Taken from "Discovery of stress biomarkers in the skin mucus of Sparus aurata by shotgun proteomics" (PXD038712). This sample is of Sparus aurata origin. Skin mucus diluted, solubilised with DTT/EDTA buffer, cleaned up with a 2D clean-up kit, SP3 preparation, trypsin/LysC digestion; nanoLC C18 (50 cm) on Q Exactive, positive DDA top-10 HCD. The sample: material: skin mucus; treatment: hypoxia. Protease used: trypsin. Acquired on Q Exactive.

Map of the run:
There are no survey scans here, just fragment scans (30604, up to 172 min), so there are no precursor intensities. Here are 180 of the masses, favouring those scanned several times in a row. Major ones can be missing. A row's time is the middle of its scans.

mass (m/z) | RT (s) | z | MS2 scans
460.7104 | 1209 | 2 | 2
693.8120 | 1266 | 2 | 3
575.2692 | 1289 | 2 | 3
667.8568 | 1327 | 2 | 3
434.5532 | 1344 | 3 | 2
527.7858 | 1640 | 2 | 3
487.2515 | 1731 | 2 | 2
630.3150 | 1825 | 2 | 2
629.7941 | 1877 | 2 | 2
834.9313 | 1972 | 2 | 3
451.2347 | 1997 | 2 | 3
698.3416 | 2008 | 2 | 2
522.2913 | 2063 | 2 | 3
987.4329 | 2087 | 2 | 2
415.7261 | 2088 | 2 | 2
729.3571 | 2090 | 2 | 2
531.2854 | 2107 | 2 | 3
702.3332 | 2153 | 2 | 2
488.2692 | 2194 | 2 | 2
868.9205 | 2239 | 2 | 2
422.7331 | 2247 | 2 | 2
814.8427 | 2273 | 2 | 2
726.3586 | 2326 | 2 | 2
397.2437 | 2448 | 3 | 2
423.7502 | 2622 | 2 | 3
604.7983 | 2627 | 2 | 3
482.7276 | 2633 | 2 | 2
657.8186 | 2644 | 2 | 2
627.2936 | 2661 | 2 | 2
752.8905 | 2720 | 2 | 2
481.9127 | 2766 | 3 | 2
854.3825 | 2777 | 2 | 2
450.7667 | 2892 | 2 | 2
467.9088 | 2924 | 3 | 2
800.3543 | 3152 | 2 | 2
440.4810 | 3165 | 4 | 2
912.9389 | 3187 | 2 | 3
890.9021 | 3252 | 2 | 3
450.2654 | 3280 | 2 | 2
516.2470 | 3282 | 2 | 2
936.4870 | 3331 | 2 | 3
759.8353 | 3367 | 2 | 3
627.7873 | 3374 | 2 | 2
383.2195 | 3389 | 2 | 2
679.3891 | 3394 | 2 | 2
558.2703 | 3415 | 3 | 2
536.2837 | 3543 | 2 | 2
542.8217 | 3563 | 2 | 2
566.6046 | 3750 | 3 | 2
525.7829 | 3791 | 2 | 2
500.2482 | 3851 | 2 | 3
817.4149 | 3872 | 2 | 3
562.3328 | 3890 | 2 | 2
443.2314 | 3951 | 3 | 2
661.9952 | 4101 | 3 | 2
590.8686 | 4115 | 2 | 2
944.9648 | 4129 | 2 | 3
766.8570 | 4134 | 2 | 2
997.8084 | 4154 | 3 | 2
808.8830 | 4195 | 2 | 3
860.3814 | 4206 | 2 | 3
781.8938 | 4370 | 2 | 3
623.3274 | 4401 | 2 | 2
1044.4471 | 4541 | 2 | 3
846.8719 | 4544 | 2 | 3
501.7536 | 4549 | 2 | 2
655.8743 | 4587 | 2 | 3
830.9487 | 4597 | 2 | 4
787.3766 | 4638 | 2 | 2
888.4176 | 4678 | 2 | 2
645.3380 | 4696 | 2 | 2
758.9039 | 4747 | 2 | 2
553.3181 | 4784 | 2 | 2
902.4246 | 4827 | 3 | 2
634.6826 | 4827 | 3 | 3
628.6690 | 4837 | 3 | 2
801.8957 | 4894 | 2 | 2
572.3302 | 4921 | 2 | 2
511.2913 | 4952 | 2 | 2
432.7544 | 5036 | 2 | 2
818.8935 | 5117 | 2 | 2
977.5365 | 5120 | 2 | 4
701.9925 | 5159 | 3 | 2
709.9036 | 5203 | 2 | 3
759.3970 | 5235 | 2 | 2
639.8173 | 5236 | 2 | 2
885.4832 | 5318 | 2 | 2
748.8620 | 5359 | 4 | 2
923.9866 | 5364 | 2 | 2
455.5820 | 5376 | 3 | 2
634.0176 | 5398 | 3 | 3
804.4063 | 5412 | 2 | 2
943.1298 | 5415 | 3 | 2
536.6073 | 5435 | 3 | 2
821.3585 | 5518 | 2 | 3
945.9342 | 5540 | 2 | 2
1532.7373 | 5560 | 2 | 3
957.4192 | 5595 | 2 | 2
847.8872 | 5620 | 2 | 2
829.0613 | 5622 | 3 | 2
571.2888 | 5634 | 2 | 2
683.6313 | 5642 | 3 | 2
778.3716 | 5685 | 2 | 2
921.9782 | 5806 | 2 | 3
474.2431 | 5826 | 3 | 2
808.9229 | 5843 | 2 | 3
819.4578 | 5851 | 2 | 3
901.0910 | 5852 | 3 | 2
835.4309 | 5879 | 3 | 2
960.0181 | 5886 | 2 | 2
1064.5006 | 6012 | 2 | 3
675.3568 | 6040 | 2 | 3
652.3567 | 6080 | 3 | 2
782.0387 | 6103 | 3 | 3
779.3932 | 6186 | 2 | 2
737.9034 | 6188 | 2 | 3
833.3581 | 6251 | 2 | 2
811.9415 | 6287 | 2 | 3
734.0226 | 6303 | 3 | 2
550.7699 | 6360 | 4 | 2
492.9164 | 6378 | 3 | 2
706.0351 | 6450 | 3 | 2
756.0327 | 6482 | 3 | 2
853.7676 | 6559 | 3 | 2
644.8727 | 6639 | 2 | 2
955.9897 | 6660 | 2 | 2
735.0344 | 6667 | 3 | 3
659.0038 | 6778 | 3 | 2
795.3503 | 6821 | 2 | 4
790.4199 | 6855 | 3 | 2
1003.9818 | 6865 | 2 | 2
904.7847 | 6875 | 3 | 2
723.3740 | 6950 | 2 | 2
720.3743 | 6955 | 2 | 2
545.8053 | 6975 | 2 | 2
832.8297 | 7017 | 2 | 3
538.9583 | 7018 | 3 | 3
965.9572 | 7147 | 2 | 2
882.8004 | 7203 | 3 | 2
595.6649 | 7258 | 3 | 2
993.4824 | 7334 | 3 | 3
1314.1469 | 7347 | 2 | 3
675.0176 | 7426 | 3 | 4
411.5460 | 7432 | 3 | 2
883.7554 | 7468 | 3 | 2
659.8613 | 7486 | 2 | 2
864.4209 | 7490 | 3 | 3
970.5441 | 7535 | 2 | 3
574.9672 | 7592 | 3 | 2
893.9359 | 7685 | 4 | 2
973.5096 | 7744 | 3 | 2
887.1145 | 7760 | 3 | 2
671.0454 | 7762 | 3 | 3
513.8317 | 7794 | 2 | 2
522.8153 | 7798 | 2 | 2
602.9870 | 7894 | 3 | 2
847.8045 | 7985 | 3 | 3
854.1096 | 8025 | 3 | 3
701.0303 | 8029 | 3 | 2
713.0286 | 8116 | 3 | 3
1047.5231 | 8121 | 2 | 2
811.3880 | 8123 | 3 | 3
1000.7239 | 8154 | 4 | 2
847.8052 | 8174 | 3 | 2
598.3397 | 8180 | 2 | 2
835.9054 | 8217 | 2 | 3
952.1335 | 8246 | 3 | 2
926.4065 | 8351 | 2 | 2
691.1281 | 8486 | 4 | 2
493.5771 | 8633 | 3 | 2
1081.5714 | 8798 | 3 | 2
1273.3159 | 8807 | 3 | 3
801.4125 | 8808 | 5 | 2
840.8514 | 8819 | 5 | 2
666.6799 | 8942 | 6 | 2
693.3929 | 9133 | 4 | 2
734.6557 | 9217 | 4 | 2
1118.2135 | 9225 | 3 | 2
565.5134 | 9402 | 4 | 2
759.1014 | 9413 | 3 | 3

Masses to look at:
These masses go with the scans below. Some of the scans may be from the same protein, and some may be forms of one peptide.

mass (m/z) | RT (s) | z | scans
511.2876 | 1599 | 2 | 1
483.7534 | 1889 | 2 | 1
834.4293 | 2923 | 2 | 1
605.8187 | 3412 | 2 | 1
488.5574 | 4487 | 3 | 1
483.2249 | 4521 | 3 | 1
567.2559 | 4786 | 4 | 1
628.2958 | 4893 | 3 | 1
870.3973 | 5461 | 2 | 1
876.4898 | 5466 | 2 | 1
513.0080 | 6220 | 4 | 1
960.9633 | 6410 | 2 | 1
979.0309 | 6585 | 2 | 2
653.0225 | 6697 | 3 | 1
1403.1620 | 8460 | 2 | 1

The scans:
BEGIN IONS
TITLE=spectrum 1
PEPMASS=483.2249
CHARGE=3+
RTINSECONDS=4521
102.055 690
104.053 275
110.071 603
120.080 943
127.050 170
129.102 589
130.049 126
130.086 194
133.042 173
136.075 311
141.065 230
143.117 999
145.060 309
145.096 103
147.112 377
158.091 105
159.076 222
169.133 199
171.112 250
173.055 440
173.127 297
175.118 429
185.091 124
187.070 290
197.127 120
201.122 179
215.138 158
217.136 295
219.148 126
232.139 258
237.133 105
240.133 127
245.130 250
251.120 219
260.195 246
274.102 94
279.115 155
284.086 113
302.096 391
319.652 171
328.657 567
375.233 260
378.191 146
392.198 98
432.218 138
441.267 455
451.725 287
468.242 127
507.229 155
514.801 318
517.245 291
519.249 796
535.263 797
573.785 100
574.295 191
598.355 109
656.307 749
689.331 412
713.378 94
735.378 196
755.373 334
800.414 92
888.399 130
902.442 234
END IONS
Interpreted peaks: 120.080 = Imm-F, 519.249 = y5, 656.307 = y6, 102.055 = Imm-E, 110.071 = Imm-H, 328.657 = y6++, 173.055 = b2, 175.118 = y1, 302.096 = b3, 755.373 = y7, 145.060 = a2, 217.136 = int(LM-CO), 517.245 = y9++, 187.070 = int(GE), 451.725 = y8++, 104.053 = Imm-M, 232.139 = y2, 245.130 = int(LM), 902.442 = y8, 141.065 = int(SA-H2O), 159.076 = int(SA), 251.120 = y5-H2O++, 319.652 = y6-H2O++, 279.115 = int(MF), 378.191 = y7++, 432.218 = y4, 284.086 = b3-H2O, 158.091 = y1-NH3, 237.133 = int(VH), 573.785 = y10++, 392.198 = int(LMF), 274.102 = a3
Ranked matches:
1. DGELMFVHSAEGR	secure, 99%

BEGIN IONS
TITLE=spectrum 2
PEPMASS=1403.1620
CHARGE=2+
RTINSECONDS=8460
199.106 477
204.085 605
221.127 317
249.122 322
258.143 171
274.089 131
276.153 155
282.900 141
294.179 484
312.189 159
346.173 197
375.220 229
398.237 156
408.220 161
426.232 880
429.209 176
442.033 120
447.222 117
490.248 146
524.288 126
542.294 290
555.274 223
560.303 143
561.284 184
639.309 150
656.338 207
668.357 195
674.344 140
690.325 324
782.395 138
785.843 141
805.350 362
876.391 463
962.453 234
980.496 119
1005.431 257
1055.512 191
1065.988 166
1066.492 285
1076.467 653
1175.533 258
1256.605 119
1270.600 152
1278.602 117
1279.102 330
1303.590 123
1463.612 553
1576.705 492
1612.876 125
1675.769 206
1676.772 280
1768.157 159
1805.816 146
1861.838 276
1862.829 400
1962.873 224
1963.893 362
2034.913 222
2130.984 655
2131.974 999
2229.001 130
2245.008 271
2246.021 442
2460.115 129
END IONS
Interpreted peaks: 2131.974 = y20 isotope, 426.232 = int(PTIN), 2130.984 = y20, 1076.467 = y10, 1463.612 = y13, 1576.705 = y14, 294.179 = int(PTI-H2O), 199.106 = int(PT), 876.391 = y8, 2246.021 = y21 isotope, 1862.829 = y17 isotope, 805.350 = y7, 1279.102 = y24++ isotope, 690.325 = y6, 249.122 = b2, 221.127 = a2, 542.294 = b5-H2O, 1066.492 = y20++ isotope, 1676.772 = y15 isotope, 1861.838 = y17, 2245.008 = y21, 1175.533 = y11, 1005.431 = y9, 375.220 = y3, 1962.873 = y18, 555.274 = int(PATGEV), 656.338 = b6-H2O, 1675.769 = y15, 346.173 = b3, 561.284 = y5, 429.209 = b4-H2O, 258.143 = y2-H2O, 1065.988 = y20++, 312.189 = int(PTI), 276.153 = y2, 490.248 = y4, 560.303 = b5, 674.344 = b6, 1303.590 = y12, 447.222 = b4, 1278.602 = y24++
Ranked matches:
1. TFPTINPATGEVIC(+57.02)QVAEADEADVEK picked at isotope +1	probable, 85%

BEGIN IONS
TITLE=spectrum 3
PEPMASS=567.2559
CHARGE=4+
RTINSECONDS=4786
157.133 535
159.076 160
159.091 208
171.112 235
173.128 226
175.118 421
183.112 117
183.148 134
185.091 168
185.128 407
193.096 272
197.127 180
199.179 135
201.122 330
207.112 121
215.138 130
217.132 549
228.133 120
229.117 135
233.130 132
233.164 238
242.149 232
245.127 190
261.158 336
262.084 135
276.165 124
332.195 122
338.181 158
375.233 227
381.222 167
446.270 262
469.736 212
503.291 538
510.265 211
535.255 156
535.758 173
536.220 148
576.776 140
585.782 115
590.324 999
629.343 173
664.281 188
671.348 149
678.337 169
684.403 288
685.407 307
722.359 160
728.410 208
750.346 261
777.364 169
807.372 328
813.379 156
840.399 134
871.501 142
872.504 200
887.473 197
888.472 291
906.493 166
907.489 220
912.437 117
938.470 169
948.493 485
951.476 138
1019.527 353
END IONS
Interpreted peaks: 590.324 = y6, 503.291 = y5, 175.118 = y1, 807.372 = y8, 446.270 = y4, 750.346 = y7, 375.233 = y3, 469.736 = b8++, 664.281 = b18+++, 535.758 = b9++ isotope, 938.470 = b8, 535.255 = b9++, 576.776 = b10-H2O++, 276.165 = y2, 228.133 = int(GAV), 585.782 = b10++
Ranked matches:
1. PKHEFEVAMTC(+57.02)EGC(+57.02)SGAVTR	secure, 99%

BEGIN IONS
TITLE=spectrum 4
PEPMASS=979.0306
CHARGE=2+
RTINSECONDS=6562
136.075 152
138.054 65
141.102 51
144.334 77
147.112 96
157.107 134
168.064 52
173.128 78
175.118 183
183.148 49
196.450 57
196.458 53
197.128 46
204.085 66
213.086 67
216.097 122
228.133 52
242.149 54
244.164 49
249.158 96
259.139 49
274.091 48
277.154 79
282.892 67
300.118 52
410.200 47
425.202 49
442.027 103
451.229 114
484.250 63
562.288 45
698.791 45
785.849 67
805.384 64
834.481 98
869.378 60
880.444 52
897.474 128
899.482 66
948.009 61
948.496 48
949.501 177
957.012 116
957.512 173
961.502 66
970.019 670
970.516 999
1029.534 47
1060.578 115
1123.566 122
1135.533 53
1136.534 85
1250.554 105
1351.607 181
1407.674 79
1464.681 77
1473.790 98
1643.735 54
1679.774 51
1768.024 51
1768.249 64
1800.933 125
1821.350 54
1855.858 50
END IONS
Interpreted peaks: 970.516 = p-NH3++, 970.019 = p-H2O++, 175.118 = y1, 157.107 = y1-H2O, 897.474 = b8, 1800.933 = y17, 1123.566 = b10, 1060.578 = y10, 1473.790 = y14, 834.481 = y8, 484.250 = b4, 228.133 = int(LGG), 880.444 = b8-NH3, 259.139 = y2-NH3, 562.288 = b10++
Ranked matches:
1. RPTELVSNPEFILGGATR	probable, 90%

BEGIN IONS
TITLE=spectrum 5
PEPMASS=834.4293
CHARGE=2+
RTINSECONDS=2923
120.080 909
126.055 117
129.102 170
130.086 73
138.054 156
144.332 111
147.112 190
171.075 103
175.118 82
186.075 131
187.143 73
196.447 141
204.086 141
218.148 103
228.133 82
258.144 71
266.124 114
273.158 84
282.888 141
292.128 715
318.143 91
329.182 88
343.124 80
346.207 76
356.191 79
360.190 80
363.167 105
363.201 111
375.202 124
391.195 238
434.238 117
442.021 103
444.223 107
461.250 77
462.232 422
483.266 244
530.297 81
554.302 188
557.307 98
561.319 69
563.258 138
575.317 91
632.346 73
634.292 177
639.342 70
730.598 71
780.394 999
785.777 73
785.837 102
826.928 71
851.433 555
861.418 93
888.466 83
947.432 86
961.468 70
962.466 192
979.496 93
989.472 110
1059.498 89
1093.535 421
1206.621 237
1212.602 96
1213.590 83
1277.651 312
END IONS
Interpreted peaks: 780.394 = y7, 120.080 = Imm-F, 292.128 = b3, 851.433 = y8, 462.232 = b5, 1093.535 = y10, 1277.651 = y12, 483.266 = y4, 391.195 = b4, 1206.621 = y11, 962.466 = y9-NH3, 147.112 = y1, 554.302 = y5, 634.292 = int(PEAHQA), 129.102 = y1-H2O, 563.258 = int(PEAHQ), 375.202 = int(GFVA), 434.238 = a5, 266.124 = int(HQ), 363.201 = a4, 444.223 = b5-H2O, 218.148 = y2, 557.307 = b6-H2O, 979.496 = y9, 575.317 = b6, 329.182 = y3-NH3, 888.466 = b9, 228.133 = int(LN), 356.191 = int(LNQ), 346.207 = y3, 130.086 = y1-NH3, 961.468 = y9-H2O
Ranked matches:
1. SGFVALNQAPEAHQAK	secure, 99%

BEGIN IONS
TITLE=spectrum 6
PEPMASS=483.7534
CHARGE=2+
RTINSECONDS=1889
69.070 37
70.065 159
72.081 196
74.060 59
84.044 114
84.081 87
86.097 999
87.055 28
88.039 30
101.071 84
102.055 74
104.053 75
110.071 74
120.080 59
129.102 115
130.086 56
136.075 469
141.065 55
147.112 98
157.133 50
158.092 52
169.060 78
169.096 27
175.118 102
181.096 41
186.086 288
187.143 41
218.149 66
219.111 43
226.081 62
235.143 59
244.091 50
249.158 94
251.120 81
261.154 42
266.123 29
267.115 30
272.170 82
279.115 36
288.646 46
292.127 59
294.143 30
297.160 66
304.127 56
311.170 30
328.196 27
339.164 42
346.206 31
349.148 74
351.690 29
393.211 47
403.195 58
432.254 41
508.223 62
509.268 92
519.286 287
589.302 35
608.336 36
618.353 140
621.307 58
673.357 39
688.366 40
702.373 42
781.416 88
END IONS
Interpreted peaks: 86.097 = Imm-L/I, 136.075 = Imm-Y, 186.086 = b2, 519.286 = y5, 72.081 = Imm-V, 618.353 = y6, 175.118 = y1, 781.416 = y7, 169.060 = b2-NH3, 349.148 = b3, 158.092 = a2, 432.254 = y4, 87.055 = Imm-N, 328.196 = y3-NH3
Ranked matches:
1. ANYVSSGLR	secure, 99%

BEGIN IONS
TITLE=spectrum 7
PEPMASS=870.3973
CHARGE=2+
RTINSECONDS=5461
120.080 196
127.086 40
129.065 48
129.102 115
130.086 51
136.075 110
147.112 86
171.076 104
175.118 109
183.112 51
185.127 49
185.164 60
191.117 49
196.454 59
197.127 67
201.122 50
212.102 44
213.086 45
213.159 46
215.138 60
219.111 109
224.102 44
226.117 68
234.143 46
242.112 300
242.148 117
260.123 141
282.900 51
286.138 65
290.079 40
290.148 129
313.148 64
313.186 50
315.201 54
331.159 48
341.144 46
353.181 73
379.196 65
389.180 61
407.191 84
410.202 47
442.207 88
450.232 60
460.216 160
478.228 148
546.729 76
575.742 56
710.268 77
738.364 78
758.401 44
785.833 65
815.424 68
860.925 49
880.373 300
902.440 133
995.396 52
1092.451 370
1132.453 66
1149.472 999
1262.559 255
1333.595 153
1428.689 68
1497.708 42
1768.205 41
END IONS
Interpreted peaks: 1149.472 = y10, 1092.451 = y9, 880.373 = y7, 242.112 = b3-H2O, 1262.559 = y11, 120.080 = Imm-F, 460.216 = b5-H2O, 1333.595 = y12, 478.228 = b5, 260.123 = b3, 290.148 = int(AFA), 242.148 = int(AIG), 219.111 = int(AF), 175.118 = y1, 171.076 = b2-H2O, 407.191 = b4, 710.268 = y5, 546.729 = y9++, 1132.453 = y10-NH3, 286.138 = int(DGL), 379.196 = a4, 389.180 = b4-H2O, 450.232 = a5, 995.396 = y8, 191.117 = int(AF-CO), 185.127 = int(AI), 213.086 = int(PD)
Ranked matches:
1. STAFAIGPDGLC(+57.02)C(+57.02)QSR	secure, 99%

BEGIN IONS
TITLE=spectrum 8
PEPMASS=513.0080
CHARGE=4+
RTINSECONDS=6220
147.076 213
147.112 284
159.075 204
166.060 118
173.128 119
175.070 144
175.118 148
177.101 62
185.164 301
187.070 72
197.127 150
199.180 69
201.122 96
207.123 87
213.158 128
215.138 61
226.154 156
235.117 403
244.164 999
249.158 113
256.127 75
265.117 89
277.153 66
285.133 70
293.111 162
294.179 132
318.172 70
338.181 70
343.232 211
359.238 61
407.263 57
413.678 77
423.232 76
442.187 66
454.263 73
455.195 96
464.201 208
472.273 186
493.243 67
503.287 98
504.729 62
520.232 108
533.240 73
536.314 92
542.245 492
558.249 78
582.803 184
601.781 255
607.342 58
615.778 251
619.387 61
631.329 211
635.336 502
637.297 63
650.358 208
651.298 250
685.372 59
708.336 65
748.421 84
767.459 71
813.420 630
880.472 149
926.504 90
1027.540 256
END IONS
Interpreted peaks: 244.164 = y2, 635.336 = y5, 542.245 = b10++, 147.112 = y1, 615.778 = b11++, 651.298 = b12++, 343.232 = y3, 464.201 = b8++, 472.273 = y4, 226.154 = y2-H2O, 455.195 = b8-H2O++, 748.421 = y6, 558.249 = b5, 413.678 = b7++, 533.240 = b10-H2O++, 454.263 = y4-H2O, 338.181 = int(HTV), 318.172 = y5++, 504.729 = b9-H2O++
Ranked matches:
1. KQGEDMHTVGFAIYEVPK	secure, 99%
Probable second peptide in the scan: SSVPHFTTAAELFK [z=3] - 175.070 = b2, 294.179 = y2, 407.263 = y3, 607.342 = y5, 880.472 = y8, 1027.540 = y9

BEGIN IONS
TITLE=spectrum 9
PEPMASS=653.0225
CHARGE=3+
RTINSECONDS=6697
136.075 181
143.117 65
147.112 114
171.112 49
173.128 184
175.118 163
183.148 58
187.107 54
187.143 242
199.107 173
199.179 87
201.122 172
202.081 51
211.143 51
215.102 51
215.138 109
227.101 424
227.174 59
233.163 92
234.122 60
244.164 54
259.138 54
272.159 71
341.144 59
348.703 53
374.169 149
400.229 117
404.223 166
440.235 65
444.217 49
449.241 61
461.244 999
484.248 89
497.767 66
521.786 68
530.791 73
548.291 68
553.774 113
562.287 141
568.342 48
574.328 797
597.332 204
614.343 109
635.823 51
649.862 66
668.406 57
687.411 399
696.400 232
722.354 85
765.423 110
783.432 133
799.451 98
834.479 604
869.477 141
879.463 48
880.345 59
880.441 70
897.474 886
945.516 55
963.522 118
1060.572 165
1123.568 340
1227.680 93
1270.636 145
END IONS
Same neutral mass as scan 4, in a different charge state, but 2 min later. The peaks in common include scan 4's b4, b8, b10, b10++, y1, y8 and y10.
Interpreted peaks: 461.244 = y5, 897.474 = b8, 574.328 = y6, 834.479 = y8, 227.101 = int(PE), 687.411 = y7, 1123.568 = b10, 696.400 = b6, 597.332 = b5, 199.107 = int(PT), 404.223 = y4, 1060.572 = y10, 175.118 = y1, 374.169 = int(PEF), 1270.636 = b11, 562.287 = b10++, 869.477 = a8, 783.432 = b7, 963.522 = y9, 553.774 = b10-NH3++, 765.423 = b7-H2O, 484.248 = b4, 199.179 = int(IL-CO), 530.791 = y10++, 880.441 = b8-NH3, 521.786 = y10-H2O++, 497.767 = b9++, 143.117 = int(LG-CO), 440.235 = b8-H2O++, 449.241 = b8++, 227.174 = int(IL), 341.144 = int(NPE), 668.406 = a6, 945.516 = y9-H2O, 187.107 = int(VS), 259.138 = y2-NH3, 348.703 = b6++, 202.081 = int(SN), 635.823 = b11++, 444.217 = y5-NH3, 171.112 = int(LG), 879.463 = b8-H2O
Ranked matches:
1. RPTELVSNPEFILGGATR	secure, 99%

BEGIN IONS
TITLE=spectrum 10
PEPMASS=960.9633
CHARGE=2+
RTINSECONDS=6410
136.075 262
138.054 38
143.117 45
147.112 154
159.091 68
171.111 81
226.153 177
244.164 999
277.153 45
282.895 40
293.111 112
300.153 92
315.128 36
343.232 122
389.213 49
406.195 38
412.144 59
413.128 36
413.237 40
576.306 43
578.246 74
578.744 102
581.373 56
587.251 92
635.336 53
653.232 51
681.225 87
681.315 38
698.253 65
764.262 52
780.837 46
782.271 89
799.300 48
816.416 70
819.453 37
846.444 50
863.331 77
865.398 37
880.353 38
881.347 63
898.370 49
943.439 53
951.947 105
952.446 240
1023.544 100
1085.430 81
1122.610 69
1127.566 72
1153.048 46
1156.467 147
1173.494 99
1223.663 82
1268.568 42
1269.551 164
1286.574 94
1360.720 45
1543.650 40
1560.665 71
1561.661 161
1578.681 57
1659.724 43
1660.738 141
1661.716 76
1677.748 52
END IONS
Against scan 8, this peptide measures about 128.09 Da lighter. Shared peaks include that scan's y1, y2, y3 and y5. Shifted by that mass, divided by the ion's charge: scan 8's b12++ to 587.251 (b11++ here).
Interpreted peaks: 244.164 = y2, 136.075 = Imm-Y, 952.446 = p-NH3++, 226.153 = y2-H2O, 1269.551 = b12-NH3, 1561.661 = b14-NH3, 147.112 = y1, 1156.467 = b11-NH3, 343.232 = y3, 293.111 = int(YE), 951.947 = p-H2O++, 578.744 = b11-H2O++ isotope, 1023.544 = y9, 1173.494 = b11, 1286.574 = b12, 587.251 = b11++, 782.271 = b7-NH3, 681.225 = b6-NH3, 1223.663 = y11, 1085.430 = b10-NH3, 578.246 = b11-H2O++, 1560.665 = b14-H2O, 1122.610 = y10, 698.253 = b6, 881.347 = b8-NH3, 412.144 = b4-H2O, 1578.681 = b14, 635.336 = y5, 1677.748 = b15, 898.370 = b8, 799.300 = b7, 780.837 = b14-H2O++, 277.153 = int(IY), 1360.720 = y12, 1659.724 = b15-H2O, 1268.568 = b12-H2O, 880.353 = b8-H2O, 406.195 = int(IYE), 819.453 = y7, 413.128 = b4-NH3, 315.128 = b3
Ranked matches:
1. QGEDMHTVGFAIYEVPK	secure, 99%

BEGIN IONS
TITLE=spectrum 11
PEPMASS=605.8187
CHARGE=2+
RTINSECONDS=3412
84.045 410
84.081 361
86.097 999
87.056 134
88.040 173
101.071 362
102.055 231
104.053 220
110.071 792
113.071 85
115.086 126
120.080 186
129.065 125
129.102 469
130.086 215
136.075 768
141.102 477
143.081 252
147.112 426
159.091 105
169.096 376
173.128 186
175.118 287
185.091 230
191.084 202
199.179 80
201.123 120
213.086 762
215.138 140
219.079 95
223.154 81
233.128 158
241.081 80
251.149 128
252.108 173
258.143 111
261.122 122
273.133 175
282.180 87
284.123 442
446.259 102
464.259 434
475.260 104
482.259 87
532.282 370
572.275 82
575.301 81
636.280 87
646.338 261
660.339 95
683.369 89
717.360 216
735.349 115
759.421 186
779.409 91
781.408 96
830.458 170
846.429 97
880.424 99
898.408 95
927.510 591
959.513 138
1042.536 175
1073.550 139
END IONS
Interpreted peaks: 86.097 = Imm-L/I, 927.510 = y9, 141.102 = a2, 129.102 = y1-H2O, 284.123 = b3, 464.259 = y9++, 147.112 = y1, 84.045 = Imm-E-H2O, 169.096 = b2, 84.081 = Imm-K-NH3, 646.338 = y6, 102.055 = Imm-E, 130.086 = y1-NH3, 759.421 = y7, 1042.536 = y10, 88.040 = Imm-D, 830.458 = y8, 258.143 = y2-H2O, 446.259 = y4, 282.180 = int(PAI), 482.259 = int(PAIAE), 575.301 = y5
Ranked matches:
1. APDPAIAEIGEK	secure, 99%

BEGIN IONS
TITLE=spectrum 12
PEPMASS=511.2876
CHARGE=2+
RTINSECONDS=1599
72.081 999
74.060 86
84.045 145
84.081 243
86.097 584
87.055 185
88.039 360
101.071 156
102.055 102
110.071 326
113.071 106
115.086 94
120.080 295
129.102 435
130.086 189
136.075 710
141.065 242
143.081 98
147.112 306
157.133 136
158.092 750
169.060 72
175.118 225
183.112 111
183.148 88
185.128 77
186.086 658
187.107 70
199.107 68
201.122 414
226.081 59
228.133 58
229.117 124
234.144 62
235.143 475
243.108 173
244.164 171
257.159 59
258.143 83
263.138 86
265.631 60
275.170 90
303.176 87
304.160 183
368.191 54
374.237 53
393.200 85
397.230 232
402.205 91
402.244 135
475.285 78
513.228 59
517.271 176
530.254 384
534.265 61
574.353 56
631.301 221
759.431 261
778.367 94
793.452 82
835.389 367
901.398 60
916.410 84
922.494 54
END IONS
Interpreted peaks: 72.081 = Imm-V, 136.075 = Imm-Y, 235.143 = a2, 129.102 = y1-H2O, 530.254 = b5-NH3, 147.112 = y1, 759.431 = y7, 84.081 = Imm-K-NH3, 631.301 = b6-NH3, 130.086 = y1-NH3, 101.071 = Imm-Q, 84.045 = Imm-Q-NH3, 275.170 = y2, 74.060 = Imm-T, 263.138 = b2, 258.143 = y2-NH3, 475.285 = y4, 257.159 = y2-H2O, 574.353 = y5, 922.494 = y8, 374.237 = y3
Ranked matches:
1. VYGQVTVQK	secure, 99%

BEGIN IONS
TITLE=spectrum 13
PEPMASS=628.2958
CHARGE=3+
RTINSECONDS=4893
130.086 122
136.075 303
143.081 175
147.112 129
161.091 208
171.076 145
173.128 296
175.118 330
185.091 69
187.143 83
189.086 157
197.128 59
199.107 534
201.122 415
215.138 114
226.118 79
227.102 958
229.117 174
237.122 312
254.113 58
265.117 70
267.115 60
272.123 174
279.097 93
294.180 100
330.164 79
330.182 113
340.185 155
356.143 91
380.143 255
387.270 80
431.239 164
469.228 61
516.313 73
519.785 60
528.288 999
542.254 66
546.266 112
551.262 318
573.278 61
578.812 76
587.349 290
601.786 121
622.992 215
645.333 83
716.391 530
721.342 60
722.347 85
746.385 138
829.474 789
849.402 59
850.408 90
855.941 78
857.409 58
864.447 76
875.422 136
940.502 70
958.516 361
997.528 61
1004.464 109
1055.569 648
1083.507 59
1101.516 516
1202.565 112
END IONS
Interpreted peaks: 1101.516 = y9, 551.262 = y9++, 136.075 = Imm-Y, 380.143 = int(TYD), 161.091 = a2, 272.123 = b3-H2O, 431.239 = y3, 189.086 = b2, 171.076 = b2-H2O, 746.385 = y6, 875.422 = y7, 147.112 = y1, 130.086 = y1-NH3, 601.786 = y10++, 546.266 = y4, 1202.565 = y10, 1004.464 = y8, 294.180 = y2, 356.143 = int(PEE), 645.333 = y5, 330.164 = int(DIT), 542.254 = y9-H2O++, 1083.507 = y9-H2O, 857.409 = y7-H2O
Ranked matches:
1. STTYDITPEETVDHFK	secure, 99%
Probable second peptide in the scan: VTPEIEAELVR [z=2] - 175.118 = y1, 201.122 = b2, 387.270 = y3, 516.313 = y4, 587.349 = y5, 716.391 = y6, 829.474 = y7, 958.516 = y8, 1055.569 = y9

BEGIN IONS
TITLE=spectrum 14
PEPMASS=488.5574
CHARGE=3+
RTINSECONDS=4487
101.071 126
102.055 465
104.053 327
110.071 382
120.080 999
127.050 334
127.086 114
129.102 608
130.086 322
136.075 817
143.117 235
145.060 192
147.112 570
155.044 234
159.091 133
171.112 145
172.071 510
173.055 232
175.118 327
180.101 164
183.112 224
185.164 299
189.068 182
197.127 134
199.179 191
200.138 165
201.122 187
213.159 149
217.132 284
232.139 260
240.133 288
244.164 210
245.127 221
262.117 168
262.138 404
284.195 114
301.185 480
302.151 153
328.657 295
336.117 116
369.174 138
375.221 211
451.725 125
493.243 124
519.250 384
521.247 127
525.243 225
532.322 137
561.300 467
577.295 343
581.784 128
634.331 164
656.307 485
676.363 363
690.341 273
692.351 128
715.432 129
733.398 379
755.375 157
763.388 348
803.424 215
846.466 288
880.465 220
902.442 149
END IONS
Relative to scan 1, the neutral mass is about 16.00 Da heavier. The peaks in common include scan 1's y1, y2, y5, y6, y6++, y7, y8 and y8++. Shifted by that mass, divided by the ion's charge: that scan's y9++ to 525.243, y10++ to 581.784.
Interpreted peaks: 120.080 = Imm-F, 656.307 = y6, 102.055 = Imm-E, 519.250 = y5, 110.071 = Imm-H, 104.053 = Imm-M, 175.118 = y1, 328.657 = y6++, 232.139 = y2, 155.044 = b2-H2O, 173.055 = b2, 525.243 = y9++, 145.060 = a2, 755.375 = y7, 902.442 = y8, 581.784 = y10++, 451.725 = y8++, 493.243 = y9-CH4SO++
Ranked matches:
1. DGELM(+15.99)FVHSAEGR	secure, 99%
Probable second peptide in the scan: GNLEWLDK [z=2] - 147.112 = y1, 172.071 = b2, 262.138 = y2, 375.221 = y3, 561.300 = y4, 690.341 = y5, 803.424 = y6

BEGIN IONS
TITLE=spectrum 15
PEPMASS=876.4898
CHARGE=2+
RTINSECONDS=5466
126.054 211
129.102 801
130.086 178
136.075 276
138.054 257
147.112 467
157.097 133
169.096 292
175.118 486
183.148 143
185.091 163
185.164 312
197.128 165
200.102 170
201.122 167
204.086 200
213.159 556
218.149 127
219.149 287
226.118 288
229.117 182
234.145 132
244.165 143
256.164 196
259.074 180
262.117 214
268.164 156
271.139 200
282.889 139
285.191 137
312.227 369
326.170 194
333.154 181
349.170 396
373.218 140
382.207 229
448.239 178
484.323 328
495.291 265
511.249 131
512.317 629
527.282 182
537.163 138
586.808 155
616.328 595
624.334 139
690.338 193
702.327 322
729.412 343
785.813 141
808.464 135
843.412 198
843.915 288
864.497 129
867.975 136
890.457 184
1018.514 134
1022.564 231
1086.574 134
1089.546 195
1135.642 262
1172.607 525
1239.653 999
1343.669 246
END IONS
Interpreted peaks: none
Ranked matches: unassigned

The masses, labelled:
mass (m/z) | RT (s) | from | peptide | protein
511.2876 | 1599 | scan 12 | VYGQVTVQK | EPS8L2
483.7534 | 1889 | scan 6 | ANYVSSGLR | ALDH2
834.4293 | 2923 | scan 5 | SGFVALNQAPEAHQAK | DDX1
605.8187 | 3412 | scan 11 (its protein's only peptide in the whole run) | APDPAIAEIGEK | NUBP1 (rests on one peptide)
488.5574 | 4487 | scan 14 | DGELM(+15.99)FVHSAEGR | calpain-2 (U5YQL7)
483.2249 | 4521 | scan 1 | DGELMFVHSAEGR | calpain-2 (U5YQL7)
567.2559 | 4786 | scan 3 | PKHEFEVAMTC(+57.02)EGC(+57.02)SGAVTR | atox1
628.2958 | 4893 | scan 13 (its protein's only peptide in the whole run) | STTYDITPEETVDHFK | ISG15 ubiquitin like modifier (A0A671XD06) (rests on one peptide)
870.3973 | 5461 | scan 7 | STAFAIGPDGLC(+57.02)C(+57.02)QSR | DDX1
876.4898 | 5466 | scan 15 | no label | -
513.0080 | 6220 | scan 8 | KQGEDMHTVGFAIYEVPK | calpain-2 (U5YQL7)
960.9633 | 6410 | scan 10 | QGEDMHTVGFAIYEVPK | calpain-2 (U5YQL7)
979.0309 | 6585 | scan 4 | RPTELVSNPEFILGGATR | calpain-2 (U5YQL7)
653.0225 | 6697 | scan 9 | RPTELVSNPEFILGGATR | calpain-2 (U5YQL7)
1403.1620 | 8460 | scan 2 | TFPTINPATGEVIC(+57.02)QVAEADEADVEK picked at isotope +1 | ALDH2

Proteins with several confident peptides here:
- Scans 1, 4, 8, 9, 10 and 14: 4 peptides of calpain-2 (U5YQL7). These scans cover residues 77-94, 162-174 and 418-435 of its 697 residues.
- Scans 2 and 6: 2 peptides of aldehyde dehydrogenase (NAD(+)) (ALDH2, A0A671XID6). These scans cover residues 57-82 and 460-468 of its 521 residues.
- Scans 5 and 7: 2 peptides of ATP-dependent RNA helicase (DDX1, A0A671WIC3). These scans cover residues 99-114 and 253-268 of its 740 residues.